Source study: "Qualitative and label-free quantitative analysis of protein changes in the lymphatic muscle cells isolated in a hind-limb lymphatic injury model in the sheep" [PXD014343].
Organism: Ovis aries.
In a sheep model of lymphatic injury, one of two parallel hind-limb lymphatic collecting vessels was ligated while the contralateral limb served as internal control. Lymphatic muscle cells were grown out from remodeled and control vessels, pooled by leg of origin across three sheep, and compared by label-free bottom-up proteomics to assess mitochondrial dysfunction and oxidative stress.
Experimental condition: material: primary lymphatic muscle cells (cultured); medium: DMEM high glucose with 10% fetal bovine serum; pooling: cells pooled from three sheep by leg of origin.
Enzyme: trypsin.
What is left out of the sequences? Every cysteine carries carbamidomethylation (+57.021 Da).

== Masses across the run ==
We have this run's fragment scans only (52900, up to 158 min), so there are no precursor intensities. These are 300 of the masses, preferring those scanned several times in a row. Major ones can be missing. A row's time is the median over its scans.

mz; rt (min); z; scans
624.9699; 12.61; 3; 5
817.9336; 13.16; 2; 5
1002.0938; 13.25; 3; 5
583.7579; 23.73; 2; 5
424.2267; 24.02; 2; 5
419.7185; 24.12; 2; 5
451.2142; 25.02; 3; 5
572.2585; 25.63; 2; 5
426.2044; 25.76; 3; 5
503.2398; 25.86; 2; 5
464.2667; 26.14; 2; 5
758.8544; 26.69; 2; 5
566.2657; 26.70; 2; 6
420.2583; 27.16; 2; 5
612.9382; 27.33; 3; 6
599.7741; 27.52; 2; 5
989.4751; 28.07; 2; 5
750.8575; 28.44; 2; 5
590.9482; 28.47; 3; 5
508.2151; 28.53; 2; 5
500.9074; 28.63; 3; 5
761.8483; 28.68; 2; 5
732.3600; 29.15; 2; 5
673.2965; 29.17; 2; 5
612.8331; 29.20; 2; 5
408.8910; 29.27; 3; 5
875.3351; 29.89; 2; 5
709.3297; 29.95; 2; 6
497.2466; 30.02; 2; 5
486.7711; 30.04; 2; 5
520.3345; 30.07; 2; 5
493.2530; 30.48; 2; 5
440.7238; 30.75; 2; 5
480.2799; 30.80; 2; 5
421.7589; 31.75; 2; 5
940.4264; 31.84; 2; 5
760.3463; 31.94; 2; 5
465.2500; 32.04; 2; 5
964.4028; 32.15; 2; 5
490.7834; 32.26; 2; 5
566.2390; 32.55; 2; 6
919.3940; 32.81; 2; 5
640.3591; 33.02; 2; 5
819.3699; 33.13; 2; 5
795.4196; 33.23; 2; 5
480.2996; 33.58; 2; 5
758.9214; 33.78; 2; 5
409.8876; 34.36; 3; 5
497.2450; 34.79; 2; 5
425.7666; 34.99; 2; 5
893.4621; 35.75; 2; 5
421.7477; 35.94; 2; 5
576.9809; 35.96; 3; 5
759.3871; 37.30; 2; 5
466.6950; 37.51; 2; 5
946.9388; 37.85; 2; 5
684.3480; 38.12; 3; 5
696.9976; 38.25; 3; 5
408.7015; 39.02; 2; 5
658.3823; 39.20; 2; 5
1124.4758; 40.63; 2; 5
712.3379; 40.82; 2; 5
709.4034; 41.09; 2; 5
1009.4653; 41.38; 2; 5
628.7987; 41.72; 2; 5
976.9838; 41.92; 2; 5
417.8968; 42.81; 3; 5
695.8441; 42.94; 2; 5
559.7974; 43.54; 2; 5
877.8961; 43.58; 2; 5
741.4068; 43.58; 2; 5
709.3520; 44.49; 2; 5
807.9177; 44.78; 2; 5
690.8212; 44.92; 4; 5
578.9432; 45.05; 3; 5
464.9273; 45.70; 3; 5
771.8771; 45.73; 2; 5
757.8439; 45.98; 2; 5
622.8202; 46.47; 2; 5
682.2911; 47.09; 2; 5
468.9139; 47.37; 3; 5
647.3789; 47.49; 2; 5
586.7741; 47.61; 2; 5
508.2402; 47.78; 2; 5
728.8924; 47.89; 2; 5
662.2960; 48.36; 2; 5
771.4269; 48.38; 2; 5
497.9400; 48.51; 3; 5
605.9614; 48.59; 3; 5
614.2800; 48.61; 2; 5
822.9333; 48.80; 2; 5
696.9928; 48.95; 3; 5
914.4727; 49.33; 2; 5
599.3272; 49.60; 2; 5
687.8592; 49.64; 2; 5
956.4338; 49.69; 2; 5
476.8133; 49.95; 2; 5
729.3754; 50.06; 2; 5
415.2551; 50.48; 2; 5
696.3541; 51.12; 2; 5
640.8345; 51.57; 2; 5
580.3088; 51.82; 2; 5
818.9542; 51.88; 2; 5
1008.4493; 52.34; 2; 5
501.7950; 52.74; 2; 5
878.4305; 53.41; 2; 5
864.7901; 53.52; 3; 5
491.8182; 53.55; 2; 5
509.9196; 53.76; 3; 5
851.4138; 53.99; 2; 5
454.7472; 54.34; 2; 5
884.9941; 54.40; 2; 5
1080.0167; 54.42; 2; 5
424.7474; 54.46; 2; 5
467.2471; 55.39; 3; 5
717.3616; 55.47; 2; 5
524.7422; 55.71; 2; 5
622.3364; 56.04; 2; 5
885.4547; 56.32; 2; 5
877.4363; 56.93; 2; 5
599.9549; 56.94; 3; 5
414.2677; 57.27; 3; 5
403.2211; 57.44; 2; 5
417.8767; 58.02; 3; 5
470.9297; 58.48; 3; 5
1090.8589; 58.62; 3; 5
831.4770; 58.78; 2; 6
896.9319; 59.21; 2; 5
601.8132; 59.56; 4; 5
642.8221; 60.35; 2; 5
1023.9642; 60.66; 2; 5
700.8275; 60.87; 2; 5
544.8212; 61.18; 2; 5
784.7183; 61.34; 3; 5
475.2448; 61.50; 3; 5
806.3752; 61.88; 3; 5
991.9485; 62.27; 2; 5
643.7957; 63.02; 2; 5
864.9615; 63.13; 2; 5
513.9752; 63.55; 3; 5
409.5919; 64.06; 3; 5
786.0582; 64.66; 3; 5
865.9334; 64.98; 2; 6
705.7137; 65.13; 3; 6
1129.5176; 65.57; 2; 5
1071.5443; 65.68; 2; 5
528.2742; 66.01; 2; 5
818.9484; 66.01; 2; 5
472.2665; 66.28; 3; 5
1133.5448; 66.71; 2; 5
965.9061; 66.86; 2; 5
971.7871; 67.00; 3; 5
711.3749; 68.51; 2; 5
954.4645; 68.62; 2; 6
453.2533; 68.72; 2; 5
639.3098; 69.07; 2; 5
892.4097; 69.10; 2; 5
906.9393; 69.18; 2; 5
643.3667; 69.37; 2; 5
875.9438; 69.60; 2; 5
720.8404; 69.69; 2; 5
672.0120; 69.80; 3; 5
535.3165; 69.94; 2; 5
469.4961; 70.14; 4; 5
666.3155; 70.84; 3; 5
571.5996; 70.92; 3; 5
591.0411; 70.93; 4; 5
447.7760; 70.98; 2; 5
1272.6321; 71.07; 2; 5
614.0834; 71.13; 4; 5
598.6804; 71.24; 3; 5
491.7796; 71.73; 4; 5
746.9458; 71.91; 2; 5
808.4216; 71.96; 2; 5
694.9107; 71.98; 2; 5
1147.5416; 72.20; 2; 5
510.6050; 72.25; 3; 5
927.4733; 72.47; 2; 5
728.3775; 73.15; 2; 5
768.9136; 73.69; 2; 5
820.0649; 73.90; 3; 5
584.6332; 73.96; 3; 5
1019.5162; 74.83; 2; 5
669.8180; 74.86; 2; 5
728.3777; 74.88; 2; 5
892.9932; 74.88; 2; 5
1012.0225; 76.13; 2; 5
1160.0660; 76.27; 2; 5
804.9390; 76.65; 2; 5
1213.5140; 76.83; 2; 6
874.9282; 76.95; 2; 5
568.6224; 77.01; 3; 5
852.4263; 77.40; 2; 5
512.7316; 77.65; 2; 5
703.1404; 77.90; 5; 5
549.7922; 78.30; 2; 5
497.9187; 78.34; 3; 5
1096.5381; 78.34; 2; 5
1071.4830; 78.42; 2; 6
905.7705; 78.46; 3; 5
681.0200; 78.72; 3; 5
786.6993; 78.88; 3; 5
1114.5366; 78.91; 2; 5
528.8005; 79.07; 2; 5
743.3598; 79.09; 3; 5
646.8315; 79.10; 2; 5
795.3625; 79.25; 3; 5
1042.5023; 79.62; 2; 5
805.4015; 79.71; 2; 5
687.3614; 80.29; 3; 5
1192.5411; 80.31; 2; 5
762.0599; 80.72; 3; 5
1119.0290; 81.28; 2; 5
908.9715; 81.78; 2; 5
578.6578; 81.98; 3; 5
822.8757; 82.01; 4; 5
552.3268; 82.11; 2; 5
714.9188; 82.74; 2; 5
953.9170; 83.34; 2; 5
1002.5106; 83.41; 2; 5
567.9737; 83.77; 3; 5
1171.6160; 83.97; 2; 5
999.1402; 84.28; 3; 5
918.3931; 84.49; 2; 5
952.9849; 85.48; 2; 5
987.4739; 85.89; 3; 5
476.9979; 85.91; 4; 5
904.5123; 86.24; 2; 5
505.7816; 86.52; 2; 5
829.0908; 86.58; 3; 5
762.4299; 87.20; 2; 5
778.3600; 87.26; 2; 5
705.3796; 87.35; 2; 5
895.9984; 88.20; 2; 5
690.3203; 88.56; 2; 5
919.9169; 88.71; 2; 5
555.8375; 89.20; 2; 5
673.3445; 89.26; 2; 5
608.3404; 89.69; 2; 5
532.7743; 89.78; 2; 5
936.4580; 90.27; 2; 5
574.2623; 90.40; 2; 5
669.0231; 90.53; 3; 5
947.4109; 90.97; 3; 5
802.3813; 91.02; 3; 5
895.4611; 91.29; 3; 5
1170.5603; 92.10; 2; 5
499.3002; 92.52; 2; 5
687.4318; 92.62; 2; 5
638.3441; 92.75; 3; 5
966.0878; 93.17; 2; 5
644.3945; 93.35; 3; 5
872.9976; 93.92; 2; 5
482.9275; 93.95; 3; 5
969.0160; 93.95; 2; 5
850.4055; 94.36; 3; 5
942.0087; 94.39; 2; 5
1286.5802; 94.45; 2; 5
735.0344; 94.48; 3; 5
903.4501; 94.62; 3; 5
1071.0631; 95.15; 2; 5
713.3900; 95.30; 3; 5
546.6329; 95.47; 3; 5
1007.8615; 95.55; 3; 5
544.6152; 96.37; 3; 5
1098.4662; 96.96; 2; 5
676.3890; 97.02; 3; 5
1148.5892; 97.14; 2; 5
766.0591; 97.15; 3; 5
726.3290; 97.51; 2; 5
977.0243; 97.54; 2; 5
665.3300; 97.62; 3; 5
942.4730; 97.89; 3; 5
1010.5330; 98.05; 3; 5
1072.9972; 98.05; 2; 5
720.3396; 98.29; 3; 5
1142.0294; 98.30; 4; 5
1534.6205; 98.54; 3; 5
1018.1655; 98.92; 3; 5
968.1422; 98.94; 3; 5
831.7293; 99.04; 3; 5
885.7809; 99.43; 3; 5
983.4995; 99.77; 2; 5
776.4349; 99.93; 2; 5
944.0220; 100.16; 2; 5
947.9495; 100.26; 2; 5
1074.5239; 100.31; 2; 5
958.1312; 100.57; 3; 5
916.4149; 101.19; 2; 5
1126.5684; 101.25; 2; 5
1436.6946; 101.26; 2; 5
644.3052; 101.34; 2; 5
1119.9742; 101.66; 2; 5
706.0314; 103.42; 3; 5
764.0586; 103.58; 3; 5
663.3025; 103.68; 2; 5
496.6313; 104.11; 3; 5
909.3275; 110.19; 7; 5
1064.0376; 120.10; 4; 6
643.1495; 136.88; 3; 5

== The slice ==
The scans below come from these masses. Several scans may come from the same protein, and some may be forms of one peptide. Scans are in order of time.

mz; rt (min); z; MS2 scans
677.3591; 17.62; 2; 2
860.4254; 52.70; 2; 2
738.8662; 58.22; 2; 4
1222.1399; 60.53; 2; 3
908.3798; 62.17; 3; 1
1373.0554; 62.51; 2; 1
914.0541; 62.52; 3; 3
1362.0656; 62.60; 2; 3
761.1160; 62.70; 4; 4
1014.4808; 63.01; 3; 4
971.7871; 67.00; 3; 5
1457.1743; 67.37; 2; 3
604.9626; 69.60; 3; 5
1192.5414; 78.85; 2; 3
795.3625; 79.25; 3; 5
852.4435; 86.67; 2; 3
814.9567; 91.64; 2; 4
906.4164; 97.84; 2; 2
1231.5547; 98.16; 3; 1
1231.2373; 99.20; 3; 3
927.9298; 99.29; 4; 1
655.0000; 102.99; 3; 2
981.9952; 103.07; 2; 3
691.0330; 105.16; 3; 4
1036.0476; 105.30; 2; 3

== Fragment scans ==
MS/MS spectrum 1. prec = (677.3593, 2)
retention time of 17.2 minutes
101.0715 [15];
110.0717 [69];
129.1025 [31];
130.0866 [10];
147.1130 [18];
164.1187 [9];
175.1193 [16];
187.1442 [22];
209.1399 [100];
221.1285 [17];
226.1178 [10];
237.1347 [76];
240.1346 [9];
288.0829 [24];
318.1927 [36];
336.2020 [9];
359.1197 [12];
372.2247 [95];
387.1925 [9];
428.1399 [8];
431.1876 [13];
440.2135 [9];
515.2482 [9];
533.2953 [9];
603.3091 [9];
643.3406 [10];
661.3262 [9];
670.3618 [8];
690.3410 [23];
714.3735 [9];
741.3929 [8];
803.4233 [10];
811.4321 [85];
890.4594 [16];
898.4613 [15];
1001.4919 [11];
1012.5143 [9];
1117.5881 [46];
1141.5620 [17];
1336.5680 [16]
Leading candidate: HVVQSISAQQEK [99%]
Ion assignments: a(2) at 209.1399; b(2) at 237.1347; H immonium at 110.0717; y(10) at 1117.5881; b(3)-18 at 318.1927; y(1)-18 at 129.1025; y(6) at 690.3410; y(1) at 147.1130; y(8) at 890.4594; Q immonium at 101.0715; y(9)-17 at 1001.4919; y(1)-17 at 130.0866; y(7) at 803.4233; b(3) at 336.2020; y(3)-17 at 387.1925; y(4)-17 at 515.2482; y(5) at 603.3091

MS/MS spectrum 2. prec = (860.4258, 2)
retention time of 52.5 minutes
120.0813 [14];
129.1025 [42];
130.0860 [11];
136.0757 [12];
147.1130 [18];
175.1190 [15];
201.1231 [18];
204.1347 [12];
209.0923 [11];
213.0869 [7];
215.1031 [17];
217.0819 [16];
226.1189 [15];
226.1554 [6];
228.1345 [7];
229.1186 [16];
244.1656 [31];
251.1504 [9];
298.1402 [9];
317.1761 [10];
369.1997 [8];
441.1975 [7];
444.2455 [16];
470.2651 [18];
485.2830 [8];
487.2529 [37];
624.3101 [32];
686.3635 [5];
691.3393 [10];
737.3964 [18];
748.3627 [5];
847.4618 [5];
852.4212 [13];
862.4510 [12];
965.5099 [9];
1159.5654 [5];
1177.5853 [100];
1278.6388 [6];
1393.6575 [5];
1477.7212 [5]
Leading candidate: NKN(+0.98)NACGIANLASFPK [55%]; or NKNN(+0.98)ACGIANLASFPK [30%]
Same sequence; the site is what is uncertain.
Ion assignments, assuming the first: y(11) at 1177.5853; y(1)-18 at 129.1025; y(2) at 244.1656; y(1) at 147.1130; b(2)-17 at 226.1189; F immonium at 120.0813; y(1)-17 at 130.0860; y(2)-18 at 226.1554; y(8) at 847.4618; y(14) at 1477.7212

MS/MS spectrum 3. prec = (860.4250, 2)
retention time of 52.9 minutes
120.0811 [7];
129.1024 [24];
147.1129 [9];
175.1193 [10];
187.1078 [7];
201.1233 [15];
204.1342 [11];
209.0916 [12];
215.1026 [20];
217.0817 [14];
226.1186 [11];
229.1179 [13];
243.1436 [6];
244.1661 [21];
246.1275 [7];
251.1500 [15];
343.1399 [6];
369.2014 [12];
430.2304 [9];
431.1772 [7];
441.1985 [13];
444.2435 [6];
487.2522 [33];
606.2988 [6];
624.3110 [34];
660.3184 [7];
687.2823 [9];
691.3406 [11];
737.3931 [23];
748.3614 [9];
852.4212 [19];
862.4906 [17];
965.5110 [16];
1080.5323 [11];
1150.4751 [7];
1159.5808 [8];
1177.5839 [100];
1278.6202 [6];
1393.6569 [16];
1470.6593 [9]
Leading candidate: NKN(+0.98)NACGIANLASFPK [30%]; or NKNN(+0.98)ACGIANLASFPK [20%]; or NKNNACGIAN(+0.98)LASFPK [5%]
Same sequence; the site is what is uncertain.
Ion assignments, assuming the first: y(11) at 1177.5839; y(1)-18 at 129.1024; y(2) at 244.1661; b(2)-17 at 226.1186; y(1) at 147.1129; y(11)-18 at 1159.5808; F immonium at 120.0811; b(2) at 243.1436

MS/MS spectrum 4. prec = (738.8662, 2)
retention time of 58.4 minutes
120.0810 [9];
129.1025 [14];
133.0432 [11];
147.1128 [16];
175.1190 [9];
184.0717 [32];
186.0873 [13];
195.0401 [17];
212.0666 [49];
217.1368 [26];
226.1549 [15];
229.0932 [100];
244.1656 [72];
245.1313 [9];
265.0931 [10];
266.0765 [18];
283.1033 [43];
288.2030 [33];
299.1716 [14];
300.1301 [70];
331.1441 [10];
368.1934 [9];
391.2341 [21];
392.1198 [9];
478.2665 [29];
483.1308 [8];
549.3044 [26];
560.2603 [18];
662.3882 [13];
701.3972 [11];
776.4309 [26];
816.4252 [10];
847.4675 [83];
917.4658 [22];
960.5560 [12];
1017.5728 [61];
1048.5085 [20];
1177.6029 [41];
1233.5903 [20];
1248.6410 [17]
Leading candidate: NNACGIANLASFPK [99%]
Ion assignments: b(2) at 229.0932; y(8) at 847.4675; y(2) at 244.1656; b(3) at 300.1301; y(10) at 1017.5728; b(2)-17 at 212.0666; b(3)-17 at 283.1033; y(11) at 1177.6029; y(4) at 478.2665; y(5) at 549.3044; y(7) at 776.4309; y(3) at 391.2341; y(12) at 1248.6410; y(1) at 147.1128; y(2)-18 at 226.1549; y(1)-18 at 129.1025; internal IAN at 299.1716; y(6) at 662.3882; internal NA at 186.0873; y(9) at 960.5560; C(cam) immonium at 133.0432; internal CGI at 331.1441; F immonium at 120.0810

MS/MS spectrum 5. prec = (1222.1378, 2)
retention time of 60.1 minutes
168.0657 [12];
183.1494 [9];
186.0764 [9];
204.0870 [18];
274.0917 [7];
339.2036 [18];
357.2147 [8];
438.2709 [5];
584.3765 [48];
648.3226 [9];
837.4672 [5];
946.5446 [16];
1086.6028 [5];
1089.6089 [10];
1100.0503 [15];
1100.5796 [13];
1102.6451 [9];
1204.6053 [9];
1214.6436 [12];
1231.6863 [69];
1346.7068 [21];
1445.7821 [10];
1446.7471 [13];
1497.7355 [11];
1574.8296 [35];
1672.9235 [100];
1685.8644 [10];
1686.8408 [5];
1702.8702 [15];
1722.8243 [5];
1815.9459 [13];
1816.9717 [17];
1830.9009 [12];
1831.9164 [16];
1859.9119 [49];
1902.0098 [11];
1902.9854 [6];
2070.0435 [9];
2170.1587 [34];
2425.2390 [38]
Leading candidate: WSGPLSLQEVDERPQHPLQVK [99%]
Ion assignments: y(10) at 1231.6863; b(16) at 1859.9119; y(5) at 584.3765; y(13) at 1574.8296; y(19) at 2170.1587; y(11) at 1346.7068; internal PLQ at 339.2036; y(8) at 946.5446; y(14) at 1702.8702; y(15) at 1815.9459; y(10)-17 at 1214.6436; b(13) at 1497.7355; y(12) at 1445.7821; y(14)-17 at 1685.8644; b(18) at 2070.0435; y(9) at 1102.6451; y(3)-17 at 357.2147; y(16) at 1902.9854; b(15) at 1722.8243; internal PLQV at 438.2709

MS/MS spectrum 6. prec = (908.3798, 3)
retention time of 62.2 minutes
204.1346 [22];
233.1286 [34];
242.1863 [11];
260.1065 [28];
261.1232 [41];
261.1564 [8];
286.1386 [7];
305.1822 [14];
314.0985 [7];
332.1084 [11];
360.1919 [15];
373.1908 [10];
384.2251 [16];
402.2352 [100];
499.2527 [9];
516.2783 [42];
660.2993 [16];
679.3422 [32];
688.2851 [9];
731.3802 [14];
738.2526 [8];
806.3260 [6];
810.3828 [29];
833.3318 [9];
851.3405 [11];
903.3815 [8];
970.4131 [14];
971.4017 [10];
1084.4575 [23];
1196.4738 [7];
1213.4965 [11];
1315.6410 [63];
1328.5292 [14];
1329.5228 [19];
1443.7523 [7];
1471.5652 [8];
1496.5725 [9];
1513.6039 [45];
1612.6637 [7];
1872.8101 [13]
Leading candidate: GIDSEDAYPYVGQDENCMYNPTGK [99%]
Ion assignments: y(4) at 402.2352; y(13) at 1513.6039; y(5) at 516.2783; internal YP at 261.1232; internal YP-28 at 233.1286; y(6) at 679.3422; y(7) at 810.3828; y(9) at 1084.4575; y(2) at 204.1346; y(11) isotope at 1329.5228; internal PYVGQD at 660.2993; y(4)-18 at 384.2251; internal PYV at 360.1919; y(11) at 1328.5292; y(3) at 305.1822; y(8) at 970.4131; y(10) at 1213.4965; b(8) at 851.3405; internal DSE at 332.1084; y(5)-17 at 499.2527; y(13)-17 at 1496.5725; b(8)-18 at 833.3318; b(7) at 688.2851; y(10)-17 at 1196.4738; internal DSE-18 at 314.0985; y(14) at 1612.6637; b(3) at 286.1386

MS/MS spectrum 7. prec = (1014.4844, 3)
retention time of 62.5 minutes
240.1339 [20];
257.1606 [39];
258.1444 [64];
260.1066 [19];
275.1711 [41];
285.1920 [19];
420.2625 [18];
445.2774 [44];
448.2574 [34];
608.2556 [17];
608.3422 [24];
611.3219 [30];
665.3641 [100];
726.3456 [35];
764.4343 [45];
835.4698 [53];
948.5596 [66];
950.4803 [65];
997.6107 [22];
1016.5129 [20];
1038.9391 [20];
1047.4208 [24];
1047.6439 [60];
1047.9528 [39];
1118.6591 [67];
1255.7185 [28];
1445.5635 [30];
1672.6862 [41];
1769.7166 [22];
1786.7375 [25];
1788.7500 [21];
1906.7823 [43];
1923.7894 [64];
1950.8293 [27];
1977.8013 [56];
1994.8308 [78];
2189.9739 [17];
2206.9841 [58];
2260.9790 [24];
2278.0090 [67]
Leading candidate: KGVYYDENCNSDNLNHAVLAVGYGIQK [99%]
Ion assignments: y(6) at 665.3641; b(17) at 1994.8308; y(11) at 1118.6591; b(20) at 2278.0090; y(9) at 948.5596; y(2)-17 at 258.1444; b(16) at 1923.7894; b(19) at 2206.9841; b(17)-17 at 1977.8013; y(8) at 835.4698; y(7) at 764.4343; y(4) at 445.2774; b(16)-17 at 1906.7823; b(14) at 1672.6862; y(2) at 275.1711; y(2)-18 at 257.1606; b(6) at 726.3456; b(4) at 448.2574; b(12) at 1445.5635; b(5) at 611.3219; y(12) at 1255.7185; b(15) at 1786.7375; y(5) at 608.3422; b(20)-17 at 2260.9790; b(15)-17 at 1769.7166; b(18)-17(2+) at 1038.9391; b(3) at 285.1920; a(4) at 420.2625; b(19)-17 at 2189.9739

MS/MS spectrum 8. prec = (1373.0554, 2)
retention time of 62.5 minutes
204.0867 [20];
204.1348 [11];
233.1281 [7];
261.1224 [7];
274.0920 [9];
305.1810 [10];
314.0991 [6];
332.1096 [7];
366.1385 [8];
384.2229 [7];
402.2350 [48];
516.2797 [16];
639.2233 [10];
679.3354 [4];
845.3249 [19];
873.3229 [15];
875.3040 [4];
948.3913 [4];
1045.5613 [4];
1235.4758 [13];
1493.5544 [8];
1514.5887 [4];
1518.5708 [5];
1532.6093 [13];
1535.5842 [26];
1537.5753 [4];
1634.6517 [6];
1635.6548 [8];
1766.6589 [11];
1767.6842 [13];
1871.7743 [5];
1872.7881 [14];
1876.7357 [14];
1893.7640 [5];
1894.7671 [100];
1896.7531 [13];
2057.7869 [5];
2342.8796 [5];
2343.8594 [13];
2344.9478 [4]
Leading candidate: GIDSEDAYPYVGQDENCMYNPTGK with a sodium ion in place of a proton (+21.982 Da) (unlocalised) [40%]
Ion assignments: y(16) at 1894.7671; y(4) at 402.2350; y(13) at 1535.5842; y(5) at 516.2797; b(20) at 2343.8594; y(10) at 1235.4758; y(2) at 204.1348; y(3) at 305.1810; y(14) isotope at 1635.6548; internal YP-28 at 233.1281; internal YP at 261.1224; y(4)-18 at 384.2229; internal DSE at 332.1096; y(14) at 1634.6517; internal DSE-18 at 314.0991; b(9) at 948.3913; y(6) at 679.3354

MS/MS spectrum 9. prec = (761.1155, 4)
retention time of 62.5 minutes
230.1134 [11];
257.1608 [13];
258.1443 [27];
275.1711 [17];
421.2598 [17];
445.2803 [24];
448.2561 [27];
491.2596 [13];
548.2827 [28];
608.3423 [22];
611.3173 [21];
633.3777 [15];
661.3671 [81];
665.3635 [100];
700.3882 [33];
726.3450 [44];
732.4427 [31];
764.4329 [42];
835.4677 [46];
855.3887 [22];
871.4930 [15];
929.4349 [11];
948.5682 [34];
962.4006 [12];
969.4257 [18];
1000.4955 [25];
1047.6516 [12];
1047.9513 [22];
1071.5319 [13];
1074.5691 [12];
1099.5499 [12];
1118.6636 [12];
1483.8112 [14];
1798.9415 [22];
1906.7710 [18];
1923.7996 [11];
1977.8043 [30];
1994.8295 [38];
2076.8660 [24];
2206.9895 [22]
The same neutral mass as scan 7, in a different charge state and at about the same time. Recurring here: scan 7's b(19), y(2), y(4), y(5), y(6), y(7), y(8) and y(11).
Leading candidate: KGVYYDENCNSDNLNHAVLAVGYGIQK [99%]
Ion assignments: y(6) at 665.3635; y(8) at 835.4677; b(6) at 726.3450; y(7) at 764.4329; b(17) at 1994.8295; b(17)-17 at 1977.8043; y(2)-17 at 258.1443; b(4) at 448.2561; b(18)-17 at 2076.8660; y(4) at 445.2803; y(5) at 608.3423; b(7) at 855.3887; y(17) at 1798.9415; b(19) at 2206.9895; b(5) at 611.3173; b(16)-17 at 1906.7710; b(8) at 969.4257; y(2) at 275.1711; y(2)-18 at 257.1608; y(11) at 1118.6636; b(16)(2+) at 962.4006; b(16) at 1923.7996

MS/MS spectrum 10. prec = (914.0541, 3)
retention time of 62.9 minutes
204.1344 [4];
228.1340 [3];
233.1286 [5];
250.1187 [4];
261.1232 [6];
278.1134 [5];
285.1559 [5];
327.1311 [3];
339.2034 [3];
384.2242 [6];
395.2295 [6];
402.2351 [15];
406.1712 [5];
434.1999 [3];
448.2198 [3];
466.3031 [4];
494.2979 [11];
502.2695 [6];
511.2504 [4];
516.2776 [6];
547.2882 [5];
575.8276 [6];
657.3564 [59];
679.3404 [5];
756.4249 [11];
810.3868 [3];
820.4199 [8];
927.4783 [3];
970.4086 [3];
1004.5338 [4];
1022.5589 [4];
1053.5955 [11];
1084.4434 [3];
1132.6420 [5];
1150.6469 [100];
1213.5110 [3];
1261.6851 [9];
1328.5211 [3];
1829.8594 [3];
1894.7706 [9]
Leading candidate: GIDSEDAYP(+15.99)YVGQDENCMYNPTGK via the M+1 peak [90%]
Ion assignments: y(4) at 402.2351; y(5) at 516.2776; y(4)-18 at 384.2242; y(6) at 679.3404; y(2) at 204.1344; y(7) at 810.3868; y(9) at 1084.4434; y(10) at 1213.5110; y(11) at 1328.5211; y(8) at 970.4086

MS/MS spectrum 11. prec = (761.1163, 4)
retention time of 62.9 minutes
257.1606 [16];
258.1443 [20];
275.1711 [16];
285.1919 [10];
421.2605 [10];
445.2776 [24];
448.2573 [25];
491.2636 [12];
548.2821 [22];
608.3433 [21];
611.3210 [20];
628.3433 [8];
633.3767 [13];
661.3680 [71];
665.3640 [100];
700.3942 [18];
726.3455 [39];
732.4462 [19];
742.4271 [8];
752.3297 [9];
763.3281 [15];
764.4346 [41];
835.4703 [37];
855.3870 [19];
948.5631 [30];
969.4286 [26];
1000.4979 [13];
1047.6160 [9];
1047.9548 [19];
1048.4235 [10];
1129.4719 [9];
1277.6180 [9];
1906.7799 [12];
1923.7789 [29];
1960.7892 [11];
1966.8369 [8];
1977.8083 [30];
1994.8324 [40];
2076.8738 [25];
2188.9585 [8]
Same precursor as scan 9 and at about the same time. Recurring here: that scan's b(16), b(17), y(2), y(4), y(5), y(6), y(7) and y(8).
Leading candidate: KGVYYDENCNSDNLNHAVLAVGYGIQK [99%]
Ion assignments: y(6) at 665.3640; y(7) at 764.4346; b(17) at 1994.8324; b(6) at 726.3455; y(8) at 835.4703; y(9) at 948.5631; b(17)-17 at 1977.8083; b(16) at 1923.7789; b(8) at 969.4286; b(18)-17 at 2076.8738; b(4) at 448.2573; y(4) at 445.2776; y(5) at 608.3433; b(5) at 611.3210; y(2)-17 at 258.1443; b(7) at 855.3870; y(2)-18 at 257.1606; y(2) at 275.1711; b(16)-17 at 1906.7799; b(3) at 285.1919; y(10) at 1047.6160; b(9) at 1129.4719; a(17) at 1966.8369; b(19)-18 at 2188.9585

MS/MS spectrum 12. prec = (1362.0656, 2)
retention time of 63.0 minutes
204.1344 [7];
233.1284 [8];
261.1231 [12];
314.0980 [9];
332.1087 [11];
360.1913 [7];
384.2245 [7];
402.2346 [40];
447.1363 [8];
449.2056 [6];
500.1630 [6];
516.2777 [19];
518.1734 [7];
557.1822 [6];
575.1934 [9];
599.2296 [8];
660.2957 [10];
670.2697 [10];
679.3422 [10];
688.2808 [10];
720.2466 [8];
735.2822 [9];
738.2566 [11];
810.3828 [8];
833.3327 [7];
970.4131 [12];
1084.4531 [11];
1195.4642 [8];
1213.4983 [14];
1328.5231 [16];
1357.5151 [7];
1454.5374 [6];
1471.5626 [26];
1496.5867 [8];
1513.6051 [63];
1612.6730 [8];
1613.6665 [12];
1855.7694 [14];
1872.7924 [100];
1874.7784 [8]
The same neutral mass as scan 6, in a different charge state. Shared peaks include scan 6's y(6), y(7), y(8), y(9), y(10), y(11), y(13) and y(14).
Leading candidate: GIDSEDAYPYVGQDENCMYNPTGK [99%]
Ion assignments: y(16) at 1872.7924; y(13) at 1513.6051; y(4) at 402.2346; y(5) at 516.2777; y(11) at 1328.5231; y(10) at 1213.4983; y(16)-17 at 1855.7694; y(8) at 970.4131; internal YP at 261.1231; y(14) isotope at 1613.6665; internal DSE at 332.1087; y(9) at 1084.4531; y(6) at 679.3422; internal PYVGQD at 660.2957; b(7) at 688.2808; b(7)-18 at 670.2697; internal DSE-18 at 314.0980; internal YP-28 at 233.1284; internal DSED at 447.1363; b(6)-18 at 599.2296; y(13)-17 at 1496.5867; y(7) at 810.3828; y(14) at 1612.6730; y(2) at 204.1344; y(4)-18 at 384.2245; internal PYV at 360.1913; b(8)-18 at 833.3327

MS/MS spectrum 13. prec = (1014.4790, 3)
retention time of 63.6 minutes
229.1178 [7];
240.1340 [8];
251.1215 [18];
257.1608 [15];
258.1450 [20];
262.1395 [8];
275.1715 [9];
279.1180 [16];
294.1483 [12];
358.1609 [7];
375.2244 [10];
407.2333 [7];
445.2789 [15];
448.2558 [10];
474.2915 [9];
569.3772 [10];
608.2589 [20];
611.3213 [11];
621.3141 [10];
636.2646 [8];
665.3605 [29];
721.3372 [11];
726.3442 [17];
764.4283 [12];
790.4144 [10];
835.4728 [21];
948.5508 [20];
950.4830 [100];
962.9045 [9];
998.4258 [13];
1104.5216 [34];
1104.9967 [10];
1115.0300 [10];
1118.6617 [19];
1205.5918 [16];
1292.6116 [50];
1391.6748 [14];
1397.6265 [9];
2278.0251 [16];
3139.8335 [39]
Same precursor as scan 7. Shared peaks include scan 7's b(20), y(2), y(4), y(6), y(7), y(8), y(9) and y(11).
Leading candidate: KGVYYDENCNSDNLNHAVLAVGYGIQK [90%]
Ion assignments: y(6) at 665.3605; y(8) at 835.4728; y(9) at 948.5508; y(2)-17 at 258.1450; y(11) at 1118.6617; b(6) at 726.3442; b(20) at 2278.0251; y(4) at 445.2789; y(2)-18 at 257.1608; y(7) at 764.4283; b(5) at 611.3213; b(4) at 448.2558; y(2) at 275.1715

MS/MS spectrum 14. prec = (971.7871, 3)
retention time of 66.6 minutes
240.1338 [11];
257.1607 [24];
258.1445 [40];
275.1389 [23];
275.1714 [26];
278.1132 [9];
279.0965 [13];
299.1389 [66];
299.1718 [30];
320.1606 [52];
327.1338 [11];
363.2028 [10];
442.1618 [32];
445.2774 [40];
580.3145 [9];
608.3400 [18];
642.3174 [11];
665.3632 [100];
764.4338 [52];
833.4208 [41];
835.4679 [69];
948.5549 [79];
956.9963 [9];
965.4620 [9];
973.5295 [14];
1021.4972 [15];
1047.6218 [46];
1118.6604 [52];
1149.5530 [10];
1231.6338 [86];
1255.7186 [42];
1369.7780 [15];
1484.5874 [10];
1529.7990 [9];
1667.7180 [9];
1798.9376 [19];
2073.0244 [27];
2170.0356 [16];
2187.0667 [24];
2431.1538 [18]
Against scan 13, this peptide measures about 128.08 Da lighter. The peaks in common include that scan's y(2), y(4), y(6), y(7), y(8), y(9) and y(11).
Leading candidate: GVYYDENCNSDNLNHAVLAVGYGIQK [99%]
Ion assignments: y(6) at 665.3632; y(9) at 948.5549; y(8) at 835.4679; internal YY-28 at 299.1389; y(7) at 764.4338; b(3) at 320.1606; y(11) at 1118.6604; y(10) at 1047.6218; y(12) at 1255.7186; y(4) at 445.2774; y(2)-17 at 258.1445; internal YYD at 442.1618; y(19) at 2073.0244; y(2) at 275.1714; y(20) at 2187.0667; y(2)-18 at 257.1607; y(17) at 1798.9376; y(5) at 608.3400; y(22) at 2431.1538; y(20)-17 at 2170.0356; internal YD at 279.0965; internal YY at 327.1338; y(21)-18(2+) at 1149.5530; y(18)(2+) at 956.9963; internal GYG at 278.1132
Probably mixed in: QAVLGAGLPISTPCTTINK, charge 2, m/z 971.03; its peaks: b(3) at 299.1718; y(7) at 833.4208; y(9) at 1021.4972; y(11) at 1231.6338; y(15) at 1529.7990

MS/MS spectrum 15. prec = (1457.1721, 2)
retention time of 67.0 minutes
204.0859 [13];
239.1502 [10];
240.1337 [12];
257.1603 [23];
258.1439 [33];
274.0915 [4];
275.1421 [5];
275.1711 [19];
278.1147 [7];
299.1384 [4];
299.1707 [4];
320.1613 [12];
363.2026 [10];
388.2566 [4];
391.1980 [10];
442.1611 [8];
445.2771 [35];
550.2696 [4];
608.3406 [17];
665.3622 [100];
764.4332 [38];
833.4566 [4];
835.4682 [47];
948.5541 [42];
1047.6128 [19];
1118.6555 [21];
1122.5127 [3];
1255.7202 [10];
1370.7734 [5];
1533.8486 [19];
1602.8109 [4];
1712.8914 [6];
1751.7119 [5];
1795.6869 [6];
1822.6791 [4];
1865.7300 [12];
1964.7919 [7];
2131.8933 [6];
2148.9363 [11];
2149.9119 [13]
The same neutral mass as scan 14, in a different charge state and at about the same time. Recurring here: scan 14's y(5), y(6), y(7), y(8), y(9), y(10), y(11) and y(12).
Leading candidate: GVYYDENCNSDNLNHAVLAVGYGIQK [90%]
Ion assignments: y(6) at 665.3622; y(8) at 835.4682; y(9) at 948.5541; y(7) at 764.4332; y(4) at 445.2771; y(2)-17 at 258.1439; y(2)-18 at 257.1603; y(11) at 1118.6555; y(2) at 275.1711; y(10) at 1047.6128; y(5) at 608.3406; b(19) at 2149.9119; b(3) at 320.1613; y(12) at 1255.7202; internal AVGY at 391.1980; internal YYD at 442.1611; internal GYG at 278.1147; b(19)-18 at 2131.8933; b(15) at 1795.6869; y(3) at 388.2566; internal GIQ at 299.1707

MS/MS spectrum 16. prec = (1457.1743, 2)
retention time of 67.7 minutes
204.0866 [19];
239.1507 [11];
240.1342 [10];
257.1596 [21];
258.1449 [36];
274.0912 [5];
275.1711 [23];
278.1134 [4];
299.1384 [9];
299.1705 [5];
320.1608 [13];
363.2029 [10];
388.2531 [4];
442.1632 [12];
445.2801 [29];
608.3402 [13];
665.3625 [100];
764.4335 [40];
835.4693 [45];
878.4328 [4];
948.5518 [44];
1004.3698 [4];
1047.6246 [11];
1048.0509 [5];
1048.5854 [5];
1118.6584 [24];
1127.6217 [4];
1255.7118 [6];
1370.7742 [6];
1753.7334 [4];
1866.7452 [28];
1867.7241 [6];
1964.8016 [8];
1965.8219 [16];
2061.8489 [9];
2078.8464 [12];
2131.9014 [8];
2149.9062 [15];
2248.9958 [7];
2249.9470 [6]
Same precursor as scan 15. Recurring here: scan 15's y(5), y(6), y(7), y(8), y(9), y(10), y(11) and y(12).
Leading candidate: GVYYDENCNSDNLNHAVLAVGYGIQK [90%]
Ion assignments: y(6) at 665.3625; y(8) at 835.4693; y(9) at 948.5518; y(7) at 764.4335; y(2)-17 at 258.1449; y(4) at 445.2801; b(16) at 1866.7452; y(11) at 1118.6584; y(2) at 275.1711; y(2)-18 at 257.1596; b(17) at 1965.8219; b(19) at 2149.9062; y(5) at 608.3402; b(3) at 320.1608; internal YYD at 442.1632; y(10) at 1047.6246; b(18)-17 at 2061.8489; b(19)-18 at 2131.9014; b(20) at 2248.9958; y(12) at 1255.7118; internal GIQ at 299.1705; internal GYG at 278.1134; y(3) at 388.2531

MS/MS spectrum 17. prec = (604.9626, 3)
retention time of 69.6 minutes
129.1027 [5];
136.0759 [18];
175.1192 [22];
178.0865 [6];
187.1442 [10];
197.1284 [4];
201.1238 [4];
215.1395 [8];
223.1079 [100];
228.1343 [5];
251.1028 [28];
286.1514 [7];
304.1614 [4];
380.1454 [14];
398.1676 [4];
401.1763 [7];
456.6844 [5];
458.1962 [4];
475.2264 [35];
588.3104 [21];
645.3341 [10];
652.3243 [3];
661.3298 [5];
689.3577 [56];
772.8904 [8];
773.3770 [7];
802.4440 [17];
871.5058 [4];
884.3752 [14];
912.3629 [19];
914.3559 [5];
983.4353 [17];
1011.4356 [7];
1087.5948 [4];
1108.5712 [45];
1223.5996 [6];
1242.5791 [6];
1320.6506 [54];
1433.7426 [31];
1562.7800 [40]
Leading candidate: YSITSVTYYFTPENK [60%]
Ion assignments: a(2) at 223.1079; y(13) at 1562.7800; b(2) at 251.1028; y(5) at 588.3104; Y immonium at 136.0759; y(13)-18(2+) at 772.8904; y(13)-17(2+) at 773.3770; y(1)-18 at 129.1027

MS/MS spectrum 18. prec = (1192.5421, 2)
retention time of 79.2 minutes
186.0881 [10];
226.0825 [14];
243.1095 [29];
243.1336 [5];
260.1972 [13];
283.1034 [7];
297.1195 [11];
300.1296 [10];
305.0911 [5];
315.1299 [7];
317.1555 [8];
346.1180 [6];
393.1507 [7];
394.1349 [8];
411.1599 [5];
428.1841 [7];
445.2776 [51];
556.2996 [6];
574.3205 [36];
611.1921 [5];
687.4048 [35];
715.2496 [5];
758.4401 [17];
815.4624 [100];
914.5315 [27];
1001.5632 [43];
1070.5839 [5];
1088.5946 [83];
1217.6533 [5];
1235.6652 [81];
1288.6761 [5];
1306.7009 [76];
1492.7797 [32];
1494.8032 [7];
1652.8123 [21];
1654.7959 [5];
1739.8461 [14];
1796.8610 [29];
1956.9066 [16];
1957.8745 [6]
Leading candidate: NQGQCGSCWAFSSVGALEGQLK [99%]
Ion assignments: y(8) at 815.4624; y(11) at 1088.5946; y(12) at 1235.6652; y(13) at 1306.7009; y(4) at 445.2776; y(10) at 1001.5632; y(5) at 574.3205; y(6) at 687.4048; y(14) at 1492.7797; b(2) at 243.1095; y(17) at 1796.8610; y(9) at 914.5315; y(15) at 1652.8123; y(7) at 758.4401; y(18) at 1956.9066; b(2)-17 at 226.0825; y(16) at 1739.8461; y(2) at 260.1972; internal EGQ-18 at 297.1195; b(3) at 300.1296; internal QG at 186.0881; internal EGQ at 315.1299; b(3)-17 at 283.1034; internal GQC at 346.1180; y(12)-18 at 1217.6533; b(4)-17 at 411.1599; b(7)-17 at 715.2496; y(11)-18 at 1070.5839; internal LE at 243.1336; internal CGS at 305.0911

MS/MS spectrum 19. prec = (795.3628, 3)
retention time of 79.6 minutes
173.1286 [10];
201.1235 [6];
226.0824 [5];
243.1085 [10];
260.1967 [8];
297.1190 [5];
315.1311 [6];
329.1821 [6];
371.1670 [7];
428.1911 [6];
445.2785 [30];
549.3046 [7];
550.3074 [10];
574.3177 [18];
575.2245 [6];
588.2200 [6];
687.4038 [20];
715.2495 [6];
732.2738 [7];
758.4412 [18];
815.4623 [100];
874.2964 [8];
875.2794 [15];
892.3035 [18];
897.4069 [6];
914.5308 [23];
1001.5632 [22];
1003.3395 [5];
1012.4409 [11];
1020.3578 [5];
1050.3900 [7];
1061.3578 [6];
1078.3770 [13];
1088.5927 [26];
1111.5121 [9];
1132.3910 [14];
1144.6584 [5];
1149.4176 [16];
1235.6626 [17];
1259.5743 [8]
The same neutral mass as scan 18, at another charge and at about the same time. Shared peaks include that scan's y(5), y(6), y(7), y(8), y(9), y(10), y(11) and y(12).
Leading candidate: NQGQCGSCWAFSSVGALEGQLK [99%]
Ion assignments: y(8) at 815.4623; y(4) at 445.2785; y(11) at 1088.5927; y(9) at 914.5308; y(10) at 1001.5632; y(6) at 687.4038; y(5) at 574.3177; b(8) at 892.3035; y(7) at 758.4412; y(12) at 1235.6626; b(10) at 1149.4176; b(8)-17 at 875.2794; b(10)-17 at 1132.3910; b(9) at 1078.3770; b(2) at 243.1085; y(2) at 260.1967; b(8)-18 at 874.2964; b(7) at 732.2738; a(9) at 1050.3900; b(7)-17 at 715.2495; internal EGQ at 315.1311; b(9)-17 at 1061.3578; b(4) at 428.1911; b(5) at 588.2200; internal EGQ-18 at 297.1190; b(2)-17 at 226.0824

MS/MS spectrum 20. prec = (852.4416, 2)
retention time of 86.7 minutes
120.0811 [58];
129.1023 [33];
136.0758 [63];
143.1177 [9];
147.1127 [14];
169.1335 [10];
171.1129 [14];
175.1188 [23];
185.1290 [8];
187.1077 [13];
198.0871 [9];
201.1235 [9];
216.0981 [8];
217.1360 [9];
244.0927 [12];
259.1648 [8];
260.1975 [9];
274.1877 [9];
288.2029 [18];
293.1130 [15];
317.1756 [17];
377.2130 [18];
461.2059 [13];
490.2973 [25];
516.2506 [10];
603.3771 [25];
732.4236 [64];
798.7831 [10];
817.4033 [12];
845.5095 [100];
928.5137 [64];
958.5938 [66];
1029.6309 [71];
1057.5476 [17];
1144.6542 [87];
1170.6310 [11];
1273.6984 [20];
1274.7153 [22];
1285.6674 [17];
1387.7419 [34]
Leading candidate: GTGTNEDALIEILTTR [99%]
Ion assignments: y(7) at 845.5095; y(10) at 1144.6542; y(9) at 1029.6309; y(8) at 958.5938; y(6) at 732.4236; y(12) at 1387.7419; y(4) at 490.2973; y(5) at 603.3771; y(1) at 175.1188; y(11) at 1273.6984; y(3) at 377.2130; internal NE at 244.0927; b(3)-18 at 198.0871; internal AL at 185.1290; b(3) at 216.0981
Probably mixed in: AVFVDLEPTVIDEVR, charge 2, m/z 851.46; its peaks: b(2) at 171.1129; y(2) at 274.1877; y(8) at 928.5137; y(9) at 1057.5476; y(10) at 1170.6310; y(11) at 1285.6674

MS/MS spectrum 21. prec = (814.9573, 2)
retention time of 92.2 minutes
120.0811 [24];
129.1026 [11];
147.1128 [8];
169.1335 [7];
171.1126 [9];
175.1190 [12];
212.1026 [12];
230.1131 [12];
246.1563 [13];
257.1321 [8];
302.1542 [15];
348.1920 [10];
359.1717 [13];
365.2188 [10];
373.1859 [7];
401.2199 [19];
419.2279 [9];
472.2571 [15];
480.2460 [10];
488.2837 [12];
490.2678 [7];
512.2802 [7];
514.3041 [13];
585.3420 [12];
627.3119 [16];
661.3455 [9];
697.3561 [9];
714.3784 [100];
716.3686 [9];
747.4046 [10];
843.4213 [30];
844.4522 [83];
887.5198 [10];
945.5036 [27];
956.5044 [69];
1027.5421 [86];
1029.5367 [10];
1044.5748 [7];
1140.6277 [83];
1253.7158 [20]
Leading candidate: GLMVALVTPPAVFDAK [95%]
Ion assignments: y(10)-17 at 1027.5421; y(8) at 844.4522; y(11)-17 at 1140.6277; y(9) at 945.5036; F immonium at 120.0811; b(4) at 401.2199; internal PPAVFD at 627.3119; b(3) at 302.1542; b(5) at 472.2571; b(6) at 585.3420; y(1)-18 at 129.1026; internal PPAV at 365.2188; y(7) at 747.4046; y(4) at 480.2460; b(2) at 171.1126; y(1) at 147.1128; y(10) at 1044.5748

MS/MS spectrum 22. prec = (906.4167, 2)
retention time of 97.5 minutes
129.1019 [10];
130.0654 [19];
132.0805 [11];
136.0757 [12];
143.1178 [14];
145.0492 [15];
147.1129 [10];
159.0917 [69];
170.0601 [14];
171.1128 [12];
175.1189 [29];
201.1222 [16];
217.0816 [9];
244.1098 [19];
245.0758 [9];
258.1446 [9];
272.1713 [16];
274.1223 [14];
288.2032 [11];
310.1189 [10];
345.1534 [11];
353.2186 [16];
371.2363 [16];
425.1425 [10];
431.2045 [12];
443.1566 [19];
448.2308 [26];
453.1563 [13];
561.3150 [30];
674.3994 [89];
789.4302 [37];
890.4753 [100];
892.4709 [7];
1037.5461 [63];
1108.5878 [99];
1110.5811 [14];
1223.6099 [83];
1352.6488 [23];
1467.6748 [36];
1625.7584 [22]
Leading candidate: WGTDEDAFTDILCLR [99%]
Ion assignments: y(7) at 890.4753; y(9) at 1108.5878; y(5) at 674.3994; y(10) at 1223.6099; W immonium at 159.0917; y(8) at 1037.5461; y(6) at 789.4302; y(12) at 1467.6748; y(4) at 561.3150; y(1) at 175.1189; y(3) at 448.2308; y(11) at 1352.6488; y(14) at 1625.7584; b(2) at 244.1098; internal LC at 274.1223; y(3)-17 at 431.2045; y(2) at 288.2032; b(3) at 345.1534; internal DE at 245.0758; internal TD at 217.0816

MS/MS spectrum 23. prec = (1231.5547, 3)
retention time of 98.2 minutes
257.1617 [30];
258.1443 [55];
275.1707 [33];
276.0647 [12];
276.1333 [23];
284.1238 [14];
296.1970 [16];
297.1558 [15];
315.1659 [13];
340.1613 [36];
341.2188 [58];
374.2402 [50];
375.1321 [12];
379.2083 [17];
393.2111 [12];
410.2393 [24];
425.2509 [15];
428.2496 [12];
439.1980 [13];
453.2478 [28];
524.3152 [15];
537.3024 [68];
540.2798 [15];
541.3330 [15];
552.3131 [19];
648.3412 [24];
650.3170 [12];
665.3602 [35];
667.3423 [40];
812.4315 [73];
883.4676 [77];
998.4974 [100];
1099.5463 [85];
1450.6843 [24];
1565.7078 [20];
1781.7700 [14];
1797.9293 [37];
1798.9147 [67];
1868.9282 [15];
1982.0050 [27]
Leading candidate: LLNLSPQNLVDCVSENDGCGGGYMTN(+0.98)AFQYVQK [85%]
Ion assignments: y(8) at 998.4974; y(9) at 1099.5463; y(7) at 883.4676; y(6) at 812.4315; y(4) at 537.3024; b(3) at 341.2188; y(2)-17 at 258.1443; y(3) at 374.2402; internal PQNLVD at 667.3423; internal PQN at 340.1613; y(5) at 665.3602; y(2) at 275.1707; y(2)-18 at 257.1617; internal PQNL at 453.2478; y(12) at 1450.6843; y(5)-17 at 648.3412; internal FQ at 276.1333; internal PQNLV at 552.3131; b(5) at 541.3330; b(5)-17 at 524.3152; internal NLS-18 at 297.1558; y(16) at 1781.7700; internal FQY at 439.1980; internal NLS at 315.1659; internal LNLS at 428.2496; internal DC at 276.0647; internal VDC at 375.1321

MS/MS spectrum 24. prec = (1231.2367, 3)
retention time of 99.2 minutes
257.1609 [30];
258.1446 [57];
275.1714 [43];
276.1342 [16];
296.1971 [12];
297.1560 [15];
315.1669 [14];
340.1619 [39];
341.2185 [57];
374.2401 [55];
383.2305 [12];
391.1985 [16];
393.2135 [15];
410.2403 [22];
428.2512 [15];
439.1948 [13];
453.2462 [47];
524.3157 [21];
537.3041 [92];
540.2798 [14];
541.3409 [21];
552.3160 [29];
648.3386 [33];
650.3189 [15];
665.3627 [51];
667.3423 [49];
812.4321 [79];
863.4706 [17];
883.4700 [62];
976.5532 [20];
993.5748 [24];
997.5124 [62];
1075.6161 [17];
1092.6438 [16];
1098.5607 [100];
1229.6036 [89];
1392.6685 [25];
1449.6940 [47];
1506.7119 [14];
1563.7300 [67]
Relative to scan 23, the neutral mass is about 0.95 Da lighter. Shared peaks include scan 23's b(3), b(5), y(2), y(3), y(4), y(5), y(6) and y(7).
Leading candidate: LLNLSPQNLVDCVSENDGCGGGYMTNAFQYVQK [95%]
Ion assignments: y(9) at 1098.5607; y(4) at 537.3041; y(10) at 1229.6036; y(6) at 812.4321; y(14) at 1563.7300; y(7) at 883.4700; y(8) at 997.5124; b(3) at 341.2185; y(2)-17 at 258.1446; y(3) at 374.2401; y(5) at 665.3627; internal PQNLVD at 667.3423; y(12) at 1449.6940; internal PQNL at 453.2462; y(2) at 275.1714; internal PQN at 340.1619; y(5)-17 at 648.3386; y(2)-18 at 257.1609; internal PQNLV at 552.3160; y(11) at 1392.6685; b(9) at 993.5748; b(5) at 541.3409; b(9)-17 at 976.5532; b(10)-17 at 1075.6161; b(8)-17 at 863.4706; b(10) at 1092.6438; internal FQ at 276.1342; internal QYV at 391.1985; internal LNLS at 428.2512; internal NLS-18 at 297.1560; internal NLS at 315.1669; y(13) at 1506.7119

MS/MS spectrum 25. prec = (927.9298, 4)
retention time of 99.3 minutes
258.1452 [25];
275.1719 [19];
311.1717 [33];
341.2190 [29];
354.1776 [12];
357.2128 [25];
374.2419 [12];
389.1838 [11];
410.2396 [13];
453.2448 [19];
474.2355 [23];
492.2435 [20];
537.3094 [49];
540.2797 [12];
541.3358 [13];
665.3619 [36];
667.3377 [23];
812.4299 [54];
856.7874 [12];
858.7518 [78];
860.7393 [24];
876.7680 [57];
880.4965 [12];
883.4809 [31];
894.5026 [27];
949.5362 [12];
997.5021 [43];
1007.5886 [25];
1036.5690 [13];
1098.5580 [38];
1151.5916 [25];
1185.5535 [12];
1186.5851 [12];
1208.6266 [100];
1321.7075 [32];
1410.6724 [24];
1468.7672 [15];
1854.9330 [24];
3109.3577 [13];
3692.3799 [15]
Leading candidate: LLNLSPQNLVDCVSENDGCGGGYM(+15.99)TNAFQYVQK via the M+1 peak [85%]
Ion assignments: y(6) at 812.4299; y(4) at 537.3094; y(8) at 997.5021; y(9) at 1098.5580; y(5) at 665.3619; y(7) at 883.4809; b(3) at 341.2190; y(3)-17 at 357.2128; y(2)-17 at 258.1452; internal PQNLVD at 667.3377; y(2) at 275.1719; internal PQNL at 453.2448; b(5) at 541.3358; y(3) at 374.2419; b(8) at 880.4965

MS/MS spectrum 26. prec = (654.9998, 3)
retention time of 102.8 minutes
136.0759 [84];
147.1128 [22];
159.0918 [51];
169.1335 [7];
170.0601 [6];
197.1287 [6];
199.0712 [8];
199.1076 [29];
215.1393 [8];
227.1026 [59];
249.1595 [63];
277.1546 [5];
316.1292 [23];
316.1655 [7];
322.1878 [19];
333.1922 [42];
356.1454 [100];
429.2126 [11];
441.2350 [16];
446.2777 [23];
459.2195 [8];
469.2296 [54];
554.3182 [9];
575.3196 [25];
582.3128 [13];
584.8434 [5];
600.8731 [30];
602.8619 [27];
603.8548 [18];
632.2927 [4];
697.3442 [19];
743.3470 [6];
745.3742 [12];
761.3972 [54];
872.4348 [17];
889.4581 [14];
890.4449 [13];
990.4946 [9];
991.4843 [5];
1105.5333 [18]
Leading candidate: LYPEEILDTQWELWK [99%]
Ion assignments: internal PEE at 356.1454; Y immonium at 136.0759; a(2) at 249.1595; internal PE at 227.1026; internal PEEI at 469.2296; y(5) at 761.3972; W immonium at 159.0918; y(2) at 333.1922; internal PE-28 at 199.1076; y(4) at 575.3196; y(3) at 446.2777; internal WE at 316.1292; y(1) at 147.1128; internal PEEILD at 697.3442; y(8) at 1105.5333; y(6)-17 at 872.4348; y(6) at 889.4581; internal PEEIL at 582.3128; b(6) at 745.3742; internal WEL at 429.2126; y(2)-17 at 316.1655; b(2) at 277.1546; b(5) at 632.2927

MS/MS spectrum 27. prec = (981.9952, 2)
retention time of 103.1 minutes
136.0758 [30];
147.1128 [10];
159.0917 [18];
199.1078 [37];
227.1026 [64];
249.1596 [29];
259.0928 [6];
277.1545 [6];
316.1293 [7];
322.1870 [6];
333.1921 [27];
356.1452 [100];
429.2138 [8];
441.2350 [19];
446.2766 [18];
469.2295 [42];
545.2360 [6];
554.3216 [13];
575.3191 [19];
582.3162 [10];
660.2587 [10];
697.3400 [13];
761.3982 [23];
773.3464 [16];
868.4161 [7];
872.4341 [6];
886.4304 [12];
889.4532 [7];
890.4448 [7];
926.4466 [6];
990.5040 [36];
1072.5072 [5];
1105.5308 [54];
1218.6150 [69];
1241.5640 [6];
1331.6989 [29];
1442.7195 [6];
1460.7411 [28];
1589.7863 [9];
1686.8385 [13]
The same neutral mass as scan 26, in a different charge state and at about the same time. The peaks in common include that scan's b(2), y(1), y(2), y(3), y(4), y(5), y(6) and y(8).
Leading candidate: LYPEEILDTQWELWK [99%]
Ion assignments: internal PEE at 356.1452; y(9) at 1218.6150; internal PE at 227.1026; y(8) at 1105.5308; internal PEEI at 469.2295; internal PE-28 at 199.1078; y(7) at 990.5040; Y immonium at 136.0758; a(2) at 249.1596; y(10) at 1331.6989; y(11) at 1460.7411; y(2) at 333.1921; y(5) at 761.3982; y(4) at 575.3191; y(3) at 446.2766; W immonium at 159.0917; internal PEEILD at 697.3400; y(13) at 1686.8385; internal PEEIL at 582.3162; y(1) at 147.1128; y(12) at 1589.7863; internal WEL at 429.2138; y(6) at 889.4532; internal WE at 316.1293; internal EE at 259.0928; b(2) at 277.1545; internal TQWE at 545.2360; y(6)-17 at 872.4341; y(11)-18 at 1442.7195

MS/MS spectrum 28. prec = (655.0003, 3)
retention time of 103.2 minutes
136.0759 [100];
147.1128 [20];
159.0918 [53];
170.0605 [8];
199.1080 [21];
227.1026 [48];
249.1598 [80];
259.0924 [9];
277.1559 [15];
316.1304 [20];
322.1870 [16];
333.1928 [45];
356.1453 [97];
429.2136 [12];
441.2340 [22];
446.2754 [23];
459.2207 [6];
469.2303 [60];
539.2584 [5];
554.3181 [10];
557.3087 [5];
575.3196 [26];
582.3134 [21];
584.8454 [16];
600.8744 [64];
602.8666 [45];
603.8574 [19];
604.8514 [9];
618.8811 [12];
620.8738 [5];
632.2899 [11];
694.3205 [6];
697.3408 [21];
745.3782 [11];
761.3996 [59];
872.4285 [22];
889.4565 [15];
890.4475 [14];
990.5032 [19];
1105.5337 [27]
The same precursor as scan 26 and at about the same time. The peaks in common include that scan's b(6), y(1), y(2), y(3), y(4), y(5), y(6) and y(8).
Leading candidate: LYPEEILDTQWELWK [99%]
Ion assignments: Y immonium at 136.0759; internal PEE at 356.1453; a(2) at 249.1598; internal PEEI at 469.2303; y(5) at 761.3996; W immonium at 159.0918; internal PE at 227.1026; y(2) at 333.1928; y(8) at 1105.5337; y(4) at 575.3196; y(3) at 446.2754; y(6)-17 at 872.4285; internal PEEIL at 582.3134; internal PEEILD at 697.3408; internal PE-28 at 199.1080; internal WE at 316.1304; y(1) at 147.1128; y(7) at 990.5032; b(2) at 277.1559; y(6) at 889.4565; internal WEL at 429.2136; b(5) at 632.2899; b(6) at 745.3782; internal EE at 259.0924; y(4)-18 at 557.3087

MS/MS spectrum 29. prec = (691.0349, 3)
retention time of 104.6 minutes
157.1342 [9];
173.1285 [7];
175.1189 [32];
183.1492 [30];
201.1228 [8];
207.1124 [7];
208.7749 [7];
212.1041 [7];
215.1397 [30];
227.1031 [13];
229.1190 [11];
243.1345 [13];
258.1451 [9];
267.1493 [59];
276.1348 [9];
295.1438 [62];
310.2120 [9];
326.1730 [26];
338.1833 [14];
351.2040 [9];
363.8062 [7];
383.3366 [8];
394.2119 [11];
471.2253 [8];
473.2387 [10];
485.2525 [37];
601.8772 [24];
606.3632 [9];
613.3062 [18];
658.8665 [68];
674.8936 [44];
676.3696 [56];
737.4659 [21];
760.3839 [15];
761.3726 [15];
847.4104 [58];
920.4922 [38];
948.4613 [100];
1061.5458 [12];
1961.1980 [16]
Leading candidate: VGPISVAIDASLTSFQFYR [99%]
Ion assignments: y(7) at 948.4613; y(6) at 847.4104; y(3) at 485.2525; y(1) at 175.1189; b(8) at 737.4659; y(4) at 613.3062; y(5) at 760.3839; y(2) at 338.1833; y(8) at 1061.5458; b(7)-18 at 606.3632; internal SVA at 258.1451

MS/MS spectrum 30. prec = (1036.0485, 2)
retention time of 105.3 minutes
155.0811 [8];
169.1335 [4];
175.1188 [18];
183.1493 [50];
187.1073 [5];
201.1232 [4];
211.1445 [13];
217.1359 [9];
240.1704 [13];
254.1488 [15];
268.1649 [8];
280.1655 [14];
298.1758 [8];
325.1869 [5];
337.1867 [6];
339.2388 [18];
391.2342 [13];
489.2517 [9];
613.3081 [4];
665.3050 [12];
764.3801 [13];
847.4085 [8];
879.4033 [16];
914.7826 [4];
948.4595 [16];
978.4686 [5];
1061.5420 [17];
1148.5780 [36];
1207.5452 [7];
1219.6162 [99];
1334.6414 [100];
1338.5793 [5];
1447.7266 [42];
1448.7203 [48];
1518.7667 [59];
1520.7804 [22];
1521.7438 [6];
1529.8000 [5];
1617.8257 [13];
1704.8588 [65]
The same neutral mass as scan 29, at another charge. Recurring here: that scan's y(1), y(4), y(6), y(7) and y(8).
Leading candidate: VGPISVAIDASLTSFQFYR [99%]
Ion assignments: y(11) at 1334.6414; y(10) at 1219.6162; y(15) at 1704.8588; y(13) at 1518.7667; internal PI-28 at 183.1493; y(12) isotope at 1448.7203; y(12) at 1447.7266; y(9) at 1148.5780; y(1) at 175.1188; y(8) at 1061.5420; y(7) at 948.4595; b(3) at 254.1488; internal PIS-18 at 280.1655; internal PI at 211.1445; y(14) at 1617.8257; internal PIS at 298.1758; y(6) at 847.4085; internal GP at 155.0811; internal GPI at 268.1649; internal SV at 187.1073; y(4) at 613.3081; internal IS at 201.1232

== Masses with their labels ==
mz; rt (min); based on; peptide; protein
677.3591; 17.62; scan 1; HVVQSISAQQEK; a variant or close relative of ATP synthase peripheral stalk subunit b, mitochondrial (A0A836CV66)
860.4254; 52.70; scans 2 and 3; NKN(+0.98)NACGIANLASFPK (site uncertain); CTSK
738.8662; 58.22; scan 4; NNACGIANLASFPK; CTSK
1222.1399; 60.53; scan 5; WSGPLSLQEVDERPQHPLQVK; Phosphatidylethanolamine-binding protein 1 (A0A6P7D8S1)
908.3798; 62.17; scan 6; GIDSEDAYPYVGQDENCMYNPTGK; CTSK
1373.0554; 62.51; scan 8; GIDSEDAYPYVGQDENCMYNPTGK with a sodium ion in place of a proton (+21.982 Da) (unlocalised) (only a guess); CTSK, if the peptide is right
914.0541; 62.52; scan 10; GIDSEDAYP(+15.99)YVGQDENCMYNPTGK via the M+1 peak; CTSK
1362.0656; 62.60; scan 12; GIDSEDAYPYVGQDENCMYNPTGK; CTSK
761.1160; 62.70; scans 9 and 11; KGVYYDENCNSDNLNHAVLAVGYGIQK; CTSK
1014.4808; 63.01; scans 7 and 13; KGVYYDENCNSDNLNHAVLAVGYGIQK; CTSK
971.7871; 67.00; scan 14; GVYYDENCNSDNLNHAVLAVGYGIQK; CTSK
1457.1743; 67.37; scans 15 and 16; GVYYDENCNSDNLNHAVLAVGYGIQK; CTSK
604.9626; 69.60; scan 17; YSITSVTYYFTPENK (uncertain); ATP synthase peripheral stalk subunit b, mitochondrial (A0A836CV66), if the peptide is right
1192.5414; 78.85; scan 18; NQGQCGSCWAFSSVGALEGQLK; CTSK
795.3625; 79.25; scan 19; NQGQCGSCWAFSSVGALEGQLK; CTSK
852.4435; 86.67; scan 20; GTGTNEDALIEILTTR; ANXA3
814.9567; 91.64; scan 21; GLMVALVTPPAVFDAK; ANXA3
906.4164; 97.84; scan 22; WGTDEDAFTDILCLR; ANXA3
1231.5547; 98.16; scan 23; LLNLSPQNLVDCVSENDGCGGGYMTN(+0.98)AFQYVQK; CTSK
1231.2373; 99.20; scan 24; LLNLSPQNLVDCVSENDGCGGGYMTNAFQYVQK; CTSK
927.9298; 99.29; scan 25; LLNLSPQNLVDCVSENDGCGGGYM(+15.99)TNAFQYVQK via the M+1 peak; CTSK
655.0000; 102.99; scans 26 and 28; LYPEEILDTQWELWK; CTSK
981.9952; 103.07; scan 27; LYPEEILDTQWELWK; CTSK
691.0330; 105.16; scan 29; VGPISVAIDASLTSFQFYR; CTSK
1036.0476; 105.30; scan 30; VGPISVAIDASLTSFQFYR; CTSK

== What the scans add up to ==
- Scans 2, 4, 6, 7, 9, 10, 11, 12, 13, 14, 15, 16, 18, 19, 23, 24, 25, 26, 27, 28, 29 and 30: 9 peptides of Cathepsin K (CTSK, A0AC11BD06). These scans cover residues 17-31, 133-154, 160-192, 195-218, 243-288 and 314-329 of its 330 residues. Scans 3 and 8 may belong here too.
- Scans 20, 21 and 22: 3 peptides of Annexin A3 (ANXA3, A0AC11B6B5). These scans cover residues 82-97, 105-120 and 190-204 of its 323 residues.